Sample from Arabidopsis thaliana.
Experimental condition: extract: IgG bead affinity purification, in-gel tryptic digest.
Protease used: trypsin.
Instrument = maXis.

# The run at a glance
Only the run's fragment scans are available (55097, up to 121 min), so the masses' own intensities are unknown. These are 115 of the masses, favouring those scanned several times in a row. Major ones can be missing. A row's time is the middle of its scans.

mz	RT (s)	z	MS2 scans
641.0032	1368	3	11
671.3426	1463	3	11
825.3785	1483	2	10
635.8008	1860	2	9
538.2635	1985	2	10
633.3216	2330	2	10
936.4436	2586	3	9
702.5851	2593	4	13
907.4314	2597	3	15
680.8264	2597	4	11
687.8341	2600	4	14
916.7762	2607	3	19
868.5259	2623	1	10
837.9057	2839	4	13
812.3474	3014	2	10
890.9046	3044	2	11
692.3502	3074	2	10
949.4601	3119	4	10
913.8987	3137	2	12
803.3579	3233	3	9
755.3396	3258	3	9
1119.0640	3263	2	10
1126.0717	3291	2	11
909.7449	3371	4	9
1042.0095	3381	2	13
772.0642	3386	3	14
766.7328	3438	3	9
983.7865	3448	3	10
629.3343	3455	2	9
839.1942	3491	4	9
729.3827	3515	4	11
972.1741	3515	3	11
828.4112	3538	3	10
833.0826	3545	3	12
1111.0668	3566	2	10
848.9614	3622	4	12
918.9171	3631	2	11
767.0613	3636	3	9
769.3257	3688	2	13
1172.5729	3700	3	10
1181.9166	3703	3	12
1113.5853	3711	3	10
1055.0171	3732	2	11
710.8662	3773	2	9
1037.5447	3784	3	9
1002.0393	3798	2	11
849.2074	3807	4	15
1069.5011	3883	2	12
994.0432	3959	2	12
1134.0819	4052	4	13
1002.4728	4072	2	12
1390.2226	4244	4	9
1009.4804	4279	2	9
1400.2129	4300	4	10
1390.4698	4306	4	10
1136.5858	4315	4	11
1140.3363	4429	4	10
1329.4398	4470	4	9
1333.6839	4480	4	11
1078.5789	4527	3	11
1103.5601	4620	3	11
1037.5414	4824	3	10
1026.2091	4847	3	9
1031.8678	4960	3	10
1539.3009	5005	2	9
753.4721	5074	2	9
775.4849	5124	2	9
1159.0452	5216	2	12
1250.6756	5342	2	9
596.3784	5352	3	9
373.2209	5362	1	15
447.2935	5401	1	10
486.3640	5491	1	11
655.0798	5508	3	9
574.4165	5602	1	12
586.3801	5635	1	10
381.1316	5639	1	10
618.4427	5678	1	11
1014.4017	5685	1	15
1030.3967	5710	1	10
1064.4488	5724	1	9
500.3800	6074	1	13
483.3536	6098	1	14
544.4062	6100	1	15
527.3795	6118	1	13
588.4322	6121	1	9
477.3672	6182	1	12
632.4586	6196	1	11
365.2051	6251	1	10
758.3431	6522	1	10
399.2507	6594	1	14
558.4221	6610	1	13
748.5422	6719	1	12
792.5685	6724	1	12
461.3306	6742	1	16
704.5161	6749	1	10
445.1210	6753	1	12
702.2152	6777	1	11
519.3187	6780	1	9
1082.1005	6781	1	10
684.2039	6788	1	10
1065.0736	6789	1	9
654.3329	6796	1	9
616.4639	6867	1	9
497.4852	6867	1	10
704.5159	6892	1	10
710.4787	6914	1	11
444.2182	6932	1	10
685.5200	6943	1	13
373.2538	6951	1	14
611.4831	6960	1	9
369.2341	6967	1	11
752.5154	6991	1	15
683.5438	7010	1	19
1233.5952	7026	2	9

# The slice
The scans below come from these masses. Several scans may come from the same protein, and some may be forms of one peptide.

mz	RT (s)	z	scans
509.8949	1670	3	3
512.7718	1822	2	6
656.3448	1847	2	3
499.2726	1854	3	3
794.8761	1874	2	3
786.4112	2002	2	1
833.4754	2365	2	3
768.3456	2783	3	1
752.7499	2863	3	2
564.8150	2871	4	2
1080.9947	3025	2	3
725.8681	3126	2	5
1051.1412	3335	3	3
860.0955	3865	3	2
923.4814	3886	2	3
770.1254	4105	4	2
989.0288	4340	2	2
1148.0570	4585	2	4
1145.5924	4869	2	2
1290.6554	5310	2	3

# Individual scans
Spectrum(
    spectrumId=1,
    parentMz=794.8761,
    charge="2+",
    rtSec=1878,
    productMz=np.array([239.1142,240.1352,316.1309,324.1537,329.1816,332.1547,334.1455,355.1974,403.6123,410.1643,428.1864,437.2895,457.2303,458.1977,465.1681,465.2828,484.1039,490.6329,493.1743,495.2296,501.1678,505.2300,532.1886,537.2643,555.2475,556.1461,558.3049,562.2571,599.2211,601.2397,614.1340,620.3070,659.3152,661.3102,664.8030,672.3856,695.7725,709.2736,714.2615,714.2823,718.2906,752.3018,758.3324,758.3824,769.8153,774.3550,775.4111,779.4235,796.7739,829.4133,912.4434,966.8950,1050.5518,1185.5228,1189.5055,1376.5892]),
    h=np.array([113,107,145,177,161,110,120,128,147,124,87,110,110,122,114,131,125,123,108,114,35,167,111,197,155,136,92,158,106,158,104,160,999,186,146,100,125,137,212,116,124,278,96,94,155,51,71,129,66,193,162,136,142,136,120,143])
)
Matched peaks: 562.26 = y5 | 659.32 = y6 | 758.38 = y7 | 829.41 = y8 | 1376.59 = y13
Hits: {"VLSTDEDAVPNSADR": "very likely"}
Source protein: ARM repeat superfamily protein (Q9LHK2)

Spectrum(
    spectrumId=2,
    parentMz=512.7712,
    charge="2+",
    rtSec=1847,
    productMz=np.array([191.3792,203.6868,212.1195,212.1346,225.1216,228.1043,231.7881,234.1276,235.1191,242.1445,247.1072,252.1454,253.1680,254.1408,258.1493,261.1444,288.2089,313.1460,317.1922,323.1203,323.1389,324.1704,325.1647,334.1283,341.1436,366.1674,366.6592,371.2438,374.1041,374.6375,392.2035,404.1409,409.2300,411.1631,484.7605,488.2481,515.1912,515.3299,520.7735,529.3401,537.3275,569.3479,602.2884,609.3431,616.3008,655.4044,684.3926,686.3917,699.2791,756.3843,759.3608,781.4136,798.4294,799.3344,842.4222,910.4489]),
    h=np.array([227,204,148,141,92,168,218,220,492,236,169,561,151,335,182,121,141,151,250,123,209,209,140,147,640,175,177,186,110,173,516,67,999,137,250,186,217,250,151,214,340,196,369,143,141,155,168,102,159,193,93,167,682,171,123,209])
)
Matched peaks: 409.23 = y3 | 537.33 = y4 | 684.39 = y5 | 798.43 = y6 | 341.14 = b3 | 616.30 = b5 | 392.20 = y3-NH3 | 781.41 = y6-NH3 | 910.45 = y7-NH3 | 323.14 = b3-H2O | 313.15 = a3
Hits: {"PENFKPHR": "very likely"}
Source protein: 2-oxoglutarate dehydrogenase, mitochondrial (At3g55410, F4IWV2)

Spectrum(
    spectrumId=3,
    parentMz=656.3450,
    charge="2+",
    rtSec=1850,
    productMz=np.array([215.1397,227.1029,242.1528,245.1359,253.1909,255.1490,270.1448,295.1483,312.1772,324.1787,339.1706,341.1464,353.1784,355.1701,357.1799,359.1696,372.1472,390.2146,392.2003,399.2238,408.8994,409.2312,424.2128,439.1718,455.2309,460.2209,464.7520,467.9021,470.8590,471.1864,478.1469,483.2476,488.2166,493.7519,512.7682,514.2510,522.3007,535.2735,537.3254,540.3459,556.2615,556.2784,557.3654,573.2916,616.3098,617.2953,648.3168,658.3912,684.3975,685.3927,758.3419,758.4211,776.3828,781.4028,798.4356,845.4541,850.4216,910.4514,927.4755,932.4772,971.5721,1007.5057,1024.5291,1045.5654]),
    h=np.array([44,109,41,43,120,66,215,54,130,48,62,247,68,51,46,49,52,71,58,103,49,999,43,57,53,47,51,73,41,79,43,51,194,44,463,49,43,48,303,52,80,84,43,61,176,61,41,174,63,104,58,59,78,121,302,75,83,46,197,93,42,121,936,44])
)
Compared with scan 2, this peptide measures about 287.15 Da heavier. Shared peaks include scan 2's y3, y4, y5 and y6.
Matched peaks: 312.18 = y2 | 409.23 = y3 | 537.33 = y4 | 684.40 = y5 | 798.44 = y6 | 927.48 = y7 | 1024.53 = y8 | 512.77 = y8 2+ | 514.25 = b5 | 295.15 = y2-NH3 | 392.20 = y3-NH3 | 781.40 = y6-NH3 | 910.45 = y7-NH3 | 1007.51 = y8-NH3 | 270.14 = b3-H2O | 758.34 = b7-NH3 | 227.10 = PE internal | 341.15 = PEN internal | 390.21 = NFK internal | 488.22 = PENF internal | 616.31 = PENFK internal
Hits: {"SSLPENFKPHR": "near certain"}
Source protein: 2-oxoglutarate dehydrogenase, mitochondrial (At3g55410, F4IWV2)

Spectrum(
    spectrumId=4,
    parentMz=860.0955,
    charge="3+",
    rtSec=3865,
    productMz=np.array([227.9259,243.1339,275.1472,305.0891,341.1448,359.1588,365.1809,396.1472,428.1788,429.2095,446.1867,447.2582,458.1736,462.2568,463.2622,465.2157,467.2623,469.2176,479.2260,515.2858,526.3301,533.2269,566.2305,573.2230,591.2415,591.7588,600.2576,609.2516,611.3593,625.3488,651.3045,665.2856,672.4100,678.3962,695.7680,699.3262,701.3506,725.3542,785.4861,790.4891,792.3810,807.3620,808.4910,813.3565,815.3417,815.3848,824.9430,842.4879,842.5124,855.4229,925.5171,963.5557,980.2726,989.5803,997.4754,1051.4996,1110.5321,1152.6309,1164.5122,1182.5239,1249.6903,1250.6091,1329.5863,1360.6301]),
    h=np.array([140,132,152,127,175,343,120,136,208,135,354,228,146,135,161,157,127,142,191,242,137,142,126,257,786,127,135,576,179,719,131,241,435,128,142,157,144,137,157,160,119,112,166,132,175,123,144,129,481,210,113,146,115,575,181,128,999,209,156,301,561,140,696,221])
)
Matched peaks: 672.41 = y6 | 785.49 = y7 | 842.51 = y8 | 989.58 = y9 | 1152.63 = y10 | 1249.69 = y11 | 625.35 = y11 2+ | 573.22 = b5 | 1182.52 = b10 | 591.76 = b10 2+ | 1329.59 = b11 | 665.29 = b11 2+ | 533.23 = b9-H2O 2+ | 1164.51 = b10-H2O | 465.22 = PYFG internal
Hits: {"ETNNNPHEFVFPYFGLGQVQLK": "very likely"}
Source protein: Protein CTR9 homolog (VIP6, B5X0I6)

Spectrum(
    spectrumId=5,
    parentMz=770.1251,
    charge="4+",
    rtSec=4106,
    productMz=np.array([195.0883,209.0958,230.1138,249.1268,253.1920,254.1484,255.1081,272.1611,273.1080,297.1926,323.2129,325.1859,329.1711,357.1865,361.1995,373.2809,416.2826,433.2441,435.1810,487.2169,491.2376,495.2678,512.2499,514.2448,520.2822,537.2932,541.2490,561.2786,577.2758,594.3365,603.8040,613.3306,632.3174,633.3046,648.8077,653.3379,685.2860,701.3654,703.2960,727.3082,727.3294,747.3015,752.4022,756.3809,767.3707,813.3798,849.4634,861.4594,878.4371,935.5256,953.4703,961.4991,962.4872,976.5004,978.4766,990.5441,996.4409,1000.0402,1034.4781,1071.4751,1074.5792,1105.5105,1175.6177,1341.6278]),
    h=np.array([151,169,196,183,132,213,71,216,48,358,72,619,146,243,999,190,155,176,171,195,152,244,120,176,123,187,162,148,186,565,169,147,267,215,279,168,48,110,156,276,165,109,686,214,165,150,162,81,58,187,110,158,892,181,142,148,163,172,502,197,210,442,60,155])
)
Matched peaks: 361.20 = y2 | 561.28 = y4 | 632.32 = y5 | 1034.48 = y8 | 1105.51 = y9 | 1341.63 = y11 | 756.38 = y13 2+ | 1071.48 = y19 2+ | 272.16 = b3 | 254.15 = b3-H2O | 325.19 = b4-H2O | 978.48 = b19-NH3 2+
Hits: {"ALSAPIFHVN[Deamidated]GDDVEAVVHAC[Carbamidomethyl]ELAAEWR": "very likely"}
Source protein: 2-oxoglutarate dehydrogenase, mitochondrial (At3g55410, F4IWV2)

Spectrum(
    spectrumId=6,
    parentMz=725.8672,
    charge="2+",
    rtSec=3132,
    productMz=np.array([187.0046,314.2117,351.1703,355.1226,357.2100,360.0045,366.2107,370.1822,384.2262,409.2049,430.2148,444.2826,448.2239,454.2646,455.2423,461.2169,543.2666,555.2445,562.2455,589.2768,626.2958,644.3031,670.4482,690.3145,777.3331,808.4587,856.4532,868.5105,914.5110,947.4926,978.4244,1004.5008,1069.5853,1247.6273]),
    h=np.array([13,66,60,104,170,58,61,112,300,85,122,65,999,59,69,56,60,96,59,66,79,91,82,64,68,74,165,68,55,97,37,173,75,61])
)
Matched peaks: 351.17 = y3 | 448.22 = y4 | 947.49 = y9 | 1004.50 = y10 | 690.31 = b7 | 777.33 = b8 | 384.23 = y4-CH4SO | 430.21 = y4-H2O | 543.27 = b6-H2O
Hits: {"FGLEGGESLIPGM[Oxidation]K": "very likely"}
Source protein: 2-oxoglutarate dehydrogenase, mitochondrial (At3g55410, F4IWV2)

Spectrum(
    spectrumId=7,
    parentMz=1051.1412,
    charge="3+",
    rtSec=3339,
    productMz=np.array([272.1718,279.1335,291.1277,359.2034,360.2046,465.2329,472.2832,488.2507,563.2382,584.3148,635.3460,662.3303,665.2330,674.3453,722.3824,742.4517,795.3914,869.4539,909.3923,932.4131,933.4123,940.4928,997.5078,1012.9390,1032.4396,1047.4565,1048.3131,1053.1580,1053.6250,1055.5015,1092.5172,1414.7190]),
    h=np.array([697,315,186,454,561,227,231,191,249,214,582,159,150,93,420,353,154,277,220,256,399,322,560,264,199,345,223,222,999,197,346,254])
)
Matched peaks: 272.17 = y2 | 359.20 = y3 | 472.28 = y4 | 635.35 = y5 | 722.38 = y6 | 869.45 = y7 | 940.49 = y8 | 997.51 = y9
Hits: {"RYPNAEIVWC[Carbamidomethyl]QEEAM[Oxidation]NM[Oxidation]GAFSYISPR": "very likely"}
Source protein: 2-oxoglutarate dehydrogenase, mitochondrial (At3g55410, F4IWV2)

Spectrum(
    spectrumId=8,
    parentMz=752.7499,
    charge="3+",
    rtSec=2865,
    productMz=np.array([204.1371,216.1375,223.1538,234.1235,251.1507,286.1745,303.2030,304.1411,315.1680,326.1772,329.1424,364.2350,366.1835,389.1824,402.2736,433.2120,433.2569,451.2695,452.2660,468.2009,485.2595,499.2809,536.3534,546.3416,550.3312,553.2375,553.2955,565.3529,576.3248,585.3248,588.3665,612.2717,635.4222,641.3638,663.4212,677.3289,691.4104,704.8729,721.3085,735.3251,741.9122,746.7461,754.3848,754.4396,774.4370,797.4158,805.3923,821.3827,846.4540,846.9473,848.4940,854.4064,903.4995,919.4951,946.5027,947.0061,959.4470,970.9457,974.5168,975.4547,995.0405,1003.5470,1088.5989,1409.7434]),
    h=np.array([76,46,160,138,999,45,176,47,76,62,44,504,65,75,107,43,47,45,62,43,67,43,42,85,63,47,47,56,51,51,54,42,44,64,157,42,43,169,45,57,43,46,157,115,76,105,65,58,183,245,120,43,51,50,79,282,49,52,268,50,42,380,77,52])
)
Matched peaks: 204.14 = y2 | 303.20 = y3 | 402.27 = y4 | 588.37 = y6 | 774.44 = y8 | 974.52 = y10 | 704.87 = y14 2+ | 797.42 = y16 2+ | 846.95 = y17 2+ | 903.50 = y18 2+ | 947.01 = y19 2+ | 1003.55 = y20 2+ | 251.15 = b2 | 364.24 = b3 | 451.27 = b4 | 663.42 = b6 | 848.49 = b8 | 585.32 = b11 2+ | 741.91 = b14 2+ | 286.17 = y3-NH3 | 995.04 = y20-NH3 2+ | 433.26 = b4-H2O | 546.34 = b5-H2O | 576.32 = b11-H2O 2+ | 223.15 = a2 | 635.42 = a6 | 746.75 = p-H2O 3+
Hits: {"IHLSLVANPSHLEAADSVVVGK": "near certain"}
Source protein: 2-oxoglutarate dehydrogenase, mitochondrial (At3g55410, F4IWV2)

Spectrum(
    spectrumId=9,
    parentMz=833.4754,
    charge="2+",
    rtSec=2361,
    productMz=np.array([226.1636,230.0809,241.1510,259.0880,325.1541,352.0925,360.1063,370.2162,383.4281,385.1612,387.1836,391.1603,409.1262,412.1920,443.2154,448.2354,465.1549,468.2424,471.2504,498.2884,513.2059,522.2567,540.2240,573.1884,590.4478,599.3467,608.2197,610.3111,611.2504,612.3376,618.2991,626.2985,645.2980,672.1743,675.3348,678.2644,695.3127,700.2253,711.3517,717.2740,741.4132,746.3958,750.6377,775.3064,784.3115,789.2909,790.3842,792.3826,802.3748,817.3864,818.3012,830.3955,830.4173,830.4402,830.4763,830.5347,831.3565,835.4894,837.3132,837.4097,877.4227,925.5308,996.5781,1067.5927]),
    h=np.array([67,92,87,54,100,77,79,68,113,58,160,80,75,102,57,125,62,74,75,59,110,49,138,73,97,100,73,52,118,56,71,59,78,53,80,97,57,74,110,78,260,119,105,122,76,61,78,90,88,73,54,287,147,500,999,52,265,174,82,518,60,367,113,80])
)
Matched peaks: 448.24 = y4 | 925.53 = y9 | 996.58 = y10 | 1067.59 = y11 | 387.18 = b3 | 599.35 = b5 | 741.41 = b7 | 468.24 = b4-H2O
Hits: {"KEEVLAAPAPIVAETK": "very likely"}
Source protein: a variant or close relative of Patellin-2 (PATL2, Q56ZI2)

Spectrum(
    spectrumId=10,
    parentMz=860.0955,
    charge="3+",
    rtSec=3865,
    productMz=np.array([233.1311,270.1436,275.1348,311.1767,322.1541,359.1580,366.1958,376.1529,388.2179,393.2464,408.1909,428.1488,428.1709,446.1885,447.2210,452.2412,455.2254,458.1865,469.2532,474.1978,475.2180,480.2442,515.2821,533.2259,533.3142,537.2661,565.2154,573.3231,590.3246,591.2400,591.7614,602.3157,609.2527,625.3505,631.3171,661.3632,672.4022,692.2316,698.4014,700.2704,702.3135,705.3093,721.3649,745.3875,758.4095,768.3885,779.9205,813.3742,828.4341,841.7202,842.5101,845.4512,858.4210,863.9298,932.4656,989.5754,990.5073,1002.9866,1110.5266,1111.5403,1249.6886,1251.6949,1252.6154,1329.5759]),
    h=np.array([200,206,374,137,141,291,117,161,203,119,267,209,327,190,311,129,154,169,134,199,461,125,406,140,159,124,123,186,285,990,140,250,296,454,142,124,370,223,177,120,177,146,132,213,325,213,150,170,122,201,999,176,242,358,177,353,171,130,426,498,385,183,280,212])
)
Same precursor as scan 4 and at about the same time. The peaks in common include scan 4's b10 2+, b11, y6, y8, y9, y11 and y11 2+.
Matched peaks: 672.40 = y6 | 393.25 = y7 2+ | 842.51 = y8 | 989.58 = y9 | 1249.69 = y11 | 625.35 = y11 2+ | 745.39 = y19 3+ | 591.76 = b10 2+ | 1329.58 = b11 | 533.23 = b9-H2O 2+ | 705.31 = b12-NH3 2+ | 408.19 = FPY internal
Hits: {"ETNNNPHEFVFPYFGLGQVQLK": "very likely"}
Source protein: Protein CTR9 homolog (VIP6, B5X0I6)

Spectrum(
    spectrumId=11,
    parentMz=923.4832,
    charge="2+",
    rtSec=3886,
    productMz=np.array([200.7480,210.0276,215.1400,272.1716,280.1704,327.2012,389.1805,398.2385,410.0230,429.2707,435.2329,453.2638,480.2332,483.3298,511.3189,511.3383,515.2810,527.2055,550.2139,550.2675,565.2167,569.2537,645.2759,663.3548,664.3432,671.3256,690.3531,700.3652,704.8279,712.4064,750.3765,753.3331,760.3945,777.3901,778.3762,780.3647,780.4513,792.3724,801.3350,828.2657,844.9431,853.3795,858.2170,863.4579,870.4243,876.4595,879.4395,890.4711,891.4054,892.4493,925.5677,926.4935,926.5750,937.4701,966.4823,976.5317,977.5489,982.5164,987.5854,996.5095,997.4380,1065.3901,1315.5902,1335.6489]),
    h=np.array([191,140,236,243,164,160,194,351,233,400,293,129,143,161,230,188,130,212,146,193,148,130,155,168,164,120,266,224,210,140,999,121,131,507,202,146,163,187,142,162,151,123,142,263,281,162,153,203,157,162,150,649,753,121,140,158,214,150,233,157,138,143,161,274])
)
Matched peaks: 272.17 = y2 | 435.23 = y3 | 550.27 = y4 | 663.35 = y5 | 750.38 = y6 | 863.46 = y7 | 976.53 = y8 | 1335.65 = y11 | 760.39 = y13 2+ | 327.20 = b3 | 398.24 = b4 | 511.32 = b5 | 870.42 = b8 | 853.38 = b8-NH3 | 966.48 = b9-NH3 | 483.33 = a5
Hits: {"VLNALDDELISLDYPR": "near certain"}
Source protein: Exportin-T (PSD, Q7PC79)

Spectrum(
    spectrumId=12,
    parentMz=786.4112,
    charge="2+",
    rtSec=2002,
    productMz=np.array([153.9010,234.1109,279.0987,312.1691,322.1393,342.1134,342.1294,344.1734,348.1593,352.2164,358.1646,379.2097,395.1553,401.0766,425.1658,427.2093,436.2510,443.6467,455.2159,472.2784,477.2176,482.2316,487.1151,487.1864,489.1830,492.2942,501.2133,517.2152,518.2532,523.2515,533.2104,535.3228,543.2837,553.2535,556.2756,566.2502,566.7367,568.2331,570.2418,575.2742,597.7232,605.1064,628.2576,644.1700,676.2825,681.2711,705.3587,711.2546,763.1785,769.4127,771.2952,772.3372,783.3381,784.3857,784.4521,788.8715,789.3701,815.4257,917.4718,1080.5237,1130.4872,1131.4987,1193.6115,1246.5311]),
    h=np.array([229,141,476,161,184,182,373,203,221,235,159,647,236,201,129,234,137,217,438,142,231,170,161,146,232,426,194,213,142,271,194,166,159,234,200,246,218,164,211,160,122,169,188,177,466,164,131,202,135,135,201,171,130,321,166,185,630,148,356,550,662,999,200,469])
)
Matched peaks: 518.25 = y4 | 575.27 = y5 | 917.47 = y8 | 1080.52 = y9 | 1193.61 = y10 | 379.21 = b4 | 492.29 = b5
Hits: {"ALGHLYTQLGQNEK": "very likely"}
Source protein: Protein CTR9 homolog (VIP6, B5X0I6)

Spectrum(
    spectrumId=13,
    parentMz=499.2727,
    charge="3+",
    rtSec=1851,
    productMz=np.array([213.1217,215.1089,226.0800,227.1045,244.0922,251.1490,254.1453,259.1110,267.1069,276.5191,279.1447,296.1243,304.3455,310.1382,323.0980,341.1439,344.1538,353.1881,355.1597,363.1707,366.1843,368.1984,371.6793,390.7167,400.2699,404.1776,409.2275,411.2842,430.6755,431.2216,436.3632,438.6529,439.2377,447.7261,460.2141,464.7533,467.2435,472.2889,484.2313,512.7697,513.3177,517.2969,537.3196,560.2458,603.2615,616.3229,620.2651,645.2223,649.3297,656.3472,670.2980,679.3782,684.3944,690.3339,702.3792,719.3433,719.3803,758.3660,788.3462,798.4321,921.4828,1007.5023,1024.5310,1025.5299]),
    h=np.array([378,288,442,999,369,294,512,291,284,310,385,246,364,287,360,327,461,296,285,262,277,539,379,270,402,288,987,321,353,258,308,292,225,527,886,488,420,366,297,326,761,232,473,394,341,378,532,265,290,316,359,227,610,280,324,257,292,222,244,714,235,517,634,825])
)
Relative to scan 3, this peptide measures about 184.12 Da heavier. Shared peaks include that scan's y3, y4, y5, y6, y8 and y8 2+.
Matched peaks: 409.23 = y3 | 537.32 = y4 | 684.39 = y5 | 798.43 = y6 | 1024.53 = y8 | 512.77 = y8 2+ | 656.35 = y11 2+ | 1007.50 = y8-NH3 | 254.15 = b3-H2O | 341.14 = PEN internal
Hits: {"AISSLPENFKPHR": "near certain"}
Source protein: 2-oxoglutarate dehydrogenase, mitochondrial (At3g55410, F4IWV2)

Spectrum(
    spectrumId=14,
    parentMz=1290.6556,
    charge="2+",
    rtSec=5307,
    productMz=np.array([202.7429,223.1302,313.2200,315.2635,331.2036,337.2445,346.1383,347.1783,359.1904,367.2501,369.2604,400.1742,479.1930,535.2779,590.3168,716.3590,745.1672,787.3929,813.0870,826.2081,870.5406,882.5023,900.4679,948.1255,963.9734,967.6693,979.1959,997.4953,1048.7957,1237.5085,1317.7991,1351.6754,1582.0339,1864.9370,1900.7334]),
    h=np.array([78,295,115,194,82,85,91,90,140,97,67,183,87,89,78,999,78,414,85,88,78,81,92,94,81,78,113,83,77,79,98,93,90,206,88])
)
Matched peaks: 716.36 = y6 | 787.39 = y7 | 900.47 = y8 | 590.32 = b5 | 1351.68 = b11 | 1864.94 = b16
Hits: {"VTFLELYNEEITDLLAPEDLSR": "toss-up"}
Source protein: Kinesin-like protein KIN-5C (KIN5C, P82266), if the peptide is right

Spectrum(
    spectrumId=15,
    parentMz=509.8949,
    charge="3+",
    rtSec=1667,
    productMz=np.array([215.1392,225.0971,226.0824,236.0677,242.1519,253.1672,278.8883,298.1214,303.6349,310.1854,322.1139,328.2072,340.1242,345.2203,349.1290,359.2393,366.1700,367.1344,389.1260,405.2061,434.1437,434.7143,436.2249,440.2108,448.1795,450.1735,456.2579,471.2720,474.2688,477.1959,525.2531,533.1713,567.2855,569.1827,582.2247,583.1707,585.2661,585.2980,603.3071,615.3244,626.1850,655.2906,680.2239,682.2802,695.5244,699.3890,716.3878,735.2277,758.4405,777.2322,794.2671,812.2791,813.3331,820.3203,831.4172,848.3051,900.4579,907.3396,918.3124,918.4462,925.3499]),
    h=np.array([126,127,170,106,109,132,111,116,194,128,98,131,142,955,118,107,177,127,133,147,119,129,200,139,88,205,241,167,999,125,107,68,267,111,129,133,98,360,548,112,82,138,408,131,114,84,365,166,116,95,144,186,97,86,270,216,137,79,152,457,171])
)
Matched peaks: 345.22 = y3 | 474.27 = y4 | 603.31 = y5 | 716.39 = y6 | 831.42 = y7 | 918.45 = y8 | 349.13 = b6 2+ | 812.28 = b7 | 925.35 = b8 | 456.26 = y4-H2O | 585.30 = y5-H2O | 226.08 = b2-H2O | 340.12 = b3-H2O | 680.22 = b6-NH3 | 794.27 = b7-H2O | 907.34 = b8-H2O | 225.10 = HS internal | 367.13 = NDH internal
Hits: {"DQNDHSDLEEGIR": "near certain"}
Source protein: 2-oxoglutarate dehydrogenase, mitochondrial (At3g55410, F4IWV2)

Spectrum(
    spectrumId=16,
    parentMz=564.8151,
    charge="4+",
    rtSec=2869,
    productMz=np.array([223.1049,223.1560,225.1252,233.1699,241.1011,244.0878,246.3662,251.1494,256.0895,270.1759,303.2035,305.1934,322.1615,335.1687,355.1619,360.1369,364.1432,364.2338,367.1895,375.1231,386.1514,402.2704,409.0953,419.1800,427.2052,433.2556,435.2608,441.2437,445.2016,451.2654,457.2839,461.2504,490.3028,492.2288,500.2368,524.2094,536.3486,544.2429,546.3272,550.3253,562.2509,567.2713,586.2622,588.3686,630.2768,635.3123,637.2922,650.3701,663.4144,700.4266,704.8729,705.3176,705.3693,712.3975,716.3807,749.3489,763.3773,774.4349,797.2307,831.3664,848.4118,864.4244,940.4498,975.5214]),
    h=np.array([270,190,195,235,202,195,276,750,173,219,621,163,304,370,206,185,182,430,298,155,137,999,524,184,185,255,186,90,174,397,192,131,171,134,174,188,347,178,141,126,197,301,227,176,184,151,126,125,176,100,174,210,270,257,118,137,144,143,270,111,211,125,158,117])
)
The same neutral mass as scan 8, in a different charge state and at about the same time. The peaks in common include scan 8's b3, b4, b6, y3, y4, y6, y8 and y14 2+.
Matched peaks: 303.20 = y3 | 402.27 = y4 | 588.37 = y6 | 774.43 = y8 | 704.87 = y14 2+ | 251.15 = b2 | 364.23 = b3 | 451.27 = b4 | 663.41 = b6 | 433.26 = b4-H2O | 223.16 = a2 | 635.31 = PSHLEA internal | 705.37 = y14 2+ isotope
Hits: {"IHLSLVANPSHLEAADSVVVGK": "very likely"}
Source protein: 2-oxoglutarate dehydrogenase, mitochondrial (At3g55410, F4IWV2)

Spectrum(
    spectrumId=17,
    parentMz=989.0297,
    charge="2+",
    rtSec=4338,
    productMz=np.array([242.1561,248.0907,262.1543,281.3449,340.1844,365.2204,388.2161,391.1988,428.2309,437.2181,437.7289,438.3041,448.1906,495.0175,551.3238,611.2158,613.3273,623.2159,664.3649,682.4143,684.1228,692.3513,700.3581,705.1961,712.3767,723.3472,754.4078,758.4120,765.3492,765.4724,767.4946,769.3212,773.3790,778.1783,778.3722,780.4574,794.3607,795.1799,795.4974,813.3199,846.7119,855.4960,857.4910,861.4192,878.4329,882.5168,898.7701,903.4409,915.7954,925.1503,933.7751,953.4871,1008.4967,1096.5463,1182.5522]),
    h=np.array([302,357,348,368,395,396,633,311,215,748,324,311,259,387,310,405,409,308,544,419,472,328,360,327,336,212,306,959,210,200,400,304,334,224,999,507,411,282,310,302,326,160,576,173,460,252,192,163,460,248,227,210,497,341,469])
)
Matched peaks: 365.22 = y3 | 664.36 = y6 | 1008.50 = y10 | 1182.55 = y12 | 682.41 = b7 | 795.50 = b8 | 882.52 = b9 | 551.32 = b6-H2O
Hits: {"VGLGELLISSDTGAALDAFK": "likely"}
Source protein: Protein CTR9 homolog (VIP6, B5X0I6), if the peptide is right

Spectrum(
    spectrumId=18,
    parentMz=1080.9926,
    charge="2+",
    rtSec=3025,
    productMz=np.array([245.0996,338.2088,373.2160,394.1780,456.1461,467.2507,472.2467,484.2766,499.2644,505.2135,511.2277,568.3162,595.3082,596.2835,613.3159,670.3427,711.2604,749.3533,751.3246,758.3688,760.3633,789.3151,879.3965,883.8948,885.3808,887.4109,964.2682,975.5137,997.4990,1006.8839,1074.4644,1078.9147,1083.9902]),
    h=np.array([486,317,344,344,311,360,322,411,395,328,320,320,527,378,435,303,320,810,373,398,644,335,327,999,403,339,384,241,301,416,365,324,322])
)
Matched peaks: 595.31 = y5 | 758.37 = y6 | 887.41 = y7 | 484.28 = b4 | 613.32 = b5 | 670.34 = b6 | 338.21 = b3-NH3 | 467.25 = b4-NH3 | 596.28 = b5-NH3
Hits: {"QILEEGSSSDIDEYYADVK": "very likely"}
Source protein: Protein CTR9 homolog (VIP6, B5X0I6)

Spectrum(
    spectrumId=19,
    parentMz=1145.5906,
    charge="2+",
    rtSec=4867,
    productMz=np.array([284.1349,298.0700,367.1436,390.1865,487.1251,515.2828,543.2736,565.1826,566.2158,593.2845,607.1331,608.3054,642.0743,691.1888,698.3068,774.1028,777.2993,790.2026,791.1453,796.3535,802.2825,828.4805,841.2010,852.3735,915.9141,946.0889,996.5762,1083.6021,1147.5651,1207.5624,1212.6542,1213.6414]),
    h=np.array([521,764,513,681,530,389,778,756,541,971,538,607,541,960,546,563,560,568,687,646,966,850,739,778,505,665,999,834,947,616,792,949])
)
Matched peaks: 828.48 = y8 | 996.58 = y10 | 1083.60 = y11 | 1212.65 = y12 | 608.31 = b5 | 852.37 = b7
Hits: {"AFEIFDELIESPAPLLGDSVK": "likely"}
Source protein: ARM repeat superfamily protein (IMB4, Q8W498), if the peptide is right

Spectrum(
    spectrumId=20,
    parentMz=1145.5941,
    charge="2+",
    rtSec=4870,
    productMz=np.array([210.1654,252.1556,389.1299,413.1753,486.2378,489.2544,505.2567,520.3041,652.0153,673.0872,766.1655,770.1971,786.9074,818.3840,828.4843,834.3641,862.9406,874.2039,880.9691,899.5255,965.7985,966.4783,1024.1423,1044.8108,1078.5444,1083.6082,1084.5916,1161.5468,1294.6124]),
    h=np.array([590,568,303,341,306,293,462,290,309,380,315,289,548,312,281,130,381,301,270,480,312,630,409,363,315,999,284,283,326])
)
Matched peaks: 505.26 = y5 | 828.48 = y8 | 899.53 = y9 | 1083.61 = y11 | 1078.54 = b9 | 1294.61 = b11 | 834.36 = b7-H2O
Hits: {"AFEIFDELIESPAPLLGDSVK": "likely"}
Source protein: ARM repeat superfamily protein (IMB4, Q8W498), if the peptide is right

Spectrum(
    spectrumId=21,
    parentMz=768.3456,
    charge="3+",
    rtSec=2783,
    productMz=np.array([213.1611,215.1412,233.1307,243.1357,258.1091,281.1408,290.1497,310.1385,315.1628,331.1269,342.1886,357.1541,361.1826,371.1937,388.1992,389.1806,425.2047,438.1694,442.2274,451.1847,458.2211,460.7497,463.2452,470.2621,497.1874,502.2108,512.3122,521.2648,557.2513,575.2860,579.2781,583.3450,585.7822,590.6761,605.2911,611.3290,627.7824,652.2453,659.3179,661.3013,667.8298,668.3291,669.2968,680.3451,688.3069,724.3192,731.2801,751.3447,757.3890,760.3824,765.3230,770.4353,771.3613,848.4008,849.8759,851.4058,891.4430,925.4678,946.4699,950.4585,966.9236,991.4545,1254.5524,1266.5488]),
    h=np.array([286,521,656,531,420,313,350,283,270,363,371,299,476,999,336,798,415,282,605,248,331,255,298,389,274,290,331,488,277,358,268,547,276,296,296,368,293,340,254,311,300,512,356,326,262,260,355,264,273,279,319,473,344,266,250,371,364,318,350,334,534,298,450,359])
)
Matched peaks: 290.15 = y2 | 361.18 = y3 | 611.33 = y5 | 1254.55 = y10 | 627.78 = y10 2+ | 849.88 = y14 2+ | 966.92 = y16 2+ | 243.14 = b2 | 371.19 = b3 | 442.23 = b4 | 605.29 = b5 | 765.32 = b6 | 425.20 = b4-NH3 | 215.14 = a2
Hits: {"LEQAYC[Carbamidomethyl]GNIGFEYM[Oxidation]HIADR": "near certain"}
Source protein: 2-oxoglutarate dehydrogenase, mitochondrial (At3g55410, F4IWV2)

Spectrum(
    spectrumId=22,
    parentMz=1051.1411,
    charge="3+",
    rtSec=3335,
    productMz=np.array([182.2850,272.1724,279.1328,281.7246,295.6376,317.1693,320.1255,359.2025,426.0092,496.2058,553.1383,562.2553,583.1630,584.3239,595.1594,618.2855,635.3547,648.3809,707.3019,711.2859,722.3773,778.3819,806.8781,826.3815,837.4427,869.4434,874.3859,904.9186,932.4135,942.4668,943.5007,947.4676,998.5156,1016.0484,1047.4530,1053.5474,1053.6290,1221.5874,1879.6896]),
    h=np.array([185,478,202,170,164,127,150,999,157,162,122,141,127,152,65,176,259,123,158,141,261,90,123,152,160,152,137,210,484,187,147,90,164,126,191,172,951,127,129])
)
The same precursor as scan 7 and at about the same time. Recurring here: scan 7's y2, y3, y5, y6 and y7.
Matched peaks: 272.17 = y2 | 359.20 = y3 | 635.35 = y5 | 722.38 = y6 | 869.44 = y7 | 943.50 = b8
Hits: {"RYPNAEIVWC[Carbamidomethyl]QEEAM[Oxidation]NM[Oxidation]GAFSYISPR": "toss-up"}
Source protein: 2-oxoglutarate dehydrogenase, mitochondrial (At3g55410, F4IWV2), if the peptide is right

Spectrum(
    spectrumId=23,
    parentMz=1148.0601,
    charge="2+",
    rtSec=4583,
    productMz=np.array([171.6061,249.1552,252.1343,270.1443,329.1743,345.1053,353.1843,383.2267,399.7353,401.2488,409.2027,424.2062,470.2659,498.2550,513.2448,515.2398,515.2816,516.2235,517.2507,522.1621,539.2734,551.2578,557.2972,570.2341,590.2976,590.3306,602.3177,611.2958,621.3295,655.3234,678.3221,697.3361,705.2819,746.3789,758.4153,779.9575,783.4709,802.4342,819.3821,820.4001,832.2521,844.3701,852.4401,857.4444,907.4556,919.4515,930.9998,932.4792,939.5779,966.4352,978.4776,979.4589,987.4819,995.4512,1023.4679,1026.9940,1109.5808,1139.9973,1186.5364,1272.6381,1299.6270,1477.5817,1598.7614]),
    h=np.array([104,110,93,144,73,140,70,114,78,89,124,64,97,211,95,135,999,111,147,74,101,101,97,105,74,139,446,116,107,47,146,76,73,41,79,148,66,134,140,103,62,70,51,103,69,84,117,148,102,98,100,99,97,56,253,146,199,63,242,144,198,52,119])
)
Matched peaks: 819.38 = y7 | 966.44 = y8 | 1023.47 = y9 | 1186.54 = y10 | 1299.63 = y11 | 1598.76 = y14 | 978.48 = y17 2+ | 1026.99 = y18 2+ | 697.34 = b6 | 1109.58 = b10 | 1272.64 = b11 | 907.46 = b8-H2O
Hits: {"EIPEDLDLALYGFTEADLDR": "very likely"}
Source protein: 2-oxoglutarate dehydrogenase, mitochondrial (At3g55410, F4IWV2)

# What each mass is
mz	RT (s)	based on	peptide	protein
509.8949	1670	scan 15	DQNDHSDLEEGIR	2-oxoglutarate dehydrogenase, mitochondrial (F4IWV2)
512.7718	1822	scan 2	PENFKPHR	2-oxoglutarate dehydrogenase, mitochondrial (F4IWV2)
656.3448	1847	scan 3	SSLPENFKPHR	2-oxoglutarate dehydrogenase, mitochondrial (F4IWV2)
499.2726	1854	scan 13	AISSLPENFKPHR	2-oxoglutarate dehydrogenase, mitochondrial (F4IWV2)
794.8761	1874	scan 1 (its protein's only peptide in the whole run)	VLSTDEDAVPNSADR	ARM repeat superfamily protein (Q9LHK2) (rests on one peptide)
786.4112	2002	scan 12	ALGHLYTQLGQNEK	VIP6
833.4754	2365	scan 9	KEEVLAAPAPIVAETK	a variant or close relative of PATL2
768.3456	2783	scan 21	LEQAYC[Carbamidomethyl]GNIGFEYM[Oxidation]HIADR	2-oxoglutarate dehydrogenase, mitochondrial (F4IWV2)
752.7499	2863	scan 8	IHLSLVANPSHLEAADSVVVGK	2-oxoglutarate dehydrogenase, mitochondrial (F4IWV2)
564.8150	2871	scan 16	IHLSLVANPSHLEAADSVVVGK	2-oxoglutarate dehydrogenase, mitochondrial (F4IWV2)
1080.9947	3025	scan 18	QILEEGSSSDIDEYYADVK	VIP6
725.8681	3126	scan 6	FGLEGGESLIPGM[Oxidation]K	2-oxoglutarate dehydrogenase, mitochondrial (F4IWV2)
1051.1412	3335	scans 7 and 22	RYPNAEIVWC[Carbamidomethyl]QEEAM[Oxidation]NM[Oxidation]GAFSYISPR	2-oxoglutarate dehydrogenase, mitochondrial (F4IWV2)
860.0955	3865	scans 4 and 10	ETNNNPHEFVFPYFGLGQVQLK	VIP6
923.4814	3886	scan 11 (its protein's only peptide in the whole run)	VLNALDDELISLDYPR	PSD (rests on one peptide)
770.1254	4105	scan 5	ALSAPIFHVN[Deamidated]GDDVEAVVHAC[Carbamidomethyl]ELAAEWR	2-oxoglutarate dehydrogenase, mitochondrial (F4IWV2)
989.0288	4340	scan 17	VGLGELLISSDTGAALDAFK (uncertain)	VIP6, if the peptide is right
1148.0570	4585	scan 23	EIPEDLDLALYGFTEADLDR	2-oxoglutarate dehydrogenase, mitochondrial (F4IWV2)
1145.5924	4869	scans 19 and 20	AFEIFDELIESPAPLLGDSVK (uncertain)	IMB4, if the peptide is right
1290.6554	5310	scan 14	VTFLELYNEEITDLLAPEDLSR (uncertain)	KIN5C, if the peptide is right

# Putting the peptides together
- Scans 2, 3, 5, 6, 7, 8, 13, 15, 16, 21 and 23: 10 peptides of 2-oxoglutarate dehydrogenase, mitochondrial (At3g55410, F4IWV2). These scans cover residues 147-166, 195-213, 263-276, 354-375, 455-482, 604-616, 880-892 and 939-964 of its 1017 residues. Scan 22 may belong here too.
- Scans 4, 10, 12 and 18: 3 peptides of Protein CTR9 homolog (VIP6, B5X0I6). These scans cover residues 61-79, 334-355 and 382-395 of its 1091 residues. Scan 17 may belong here too.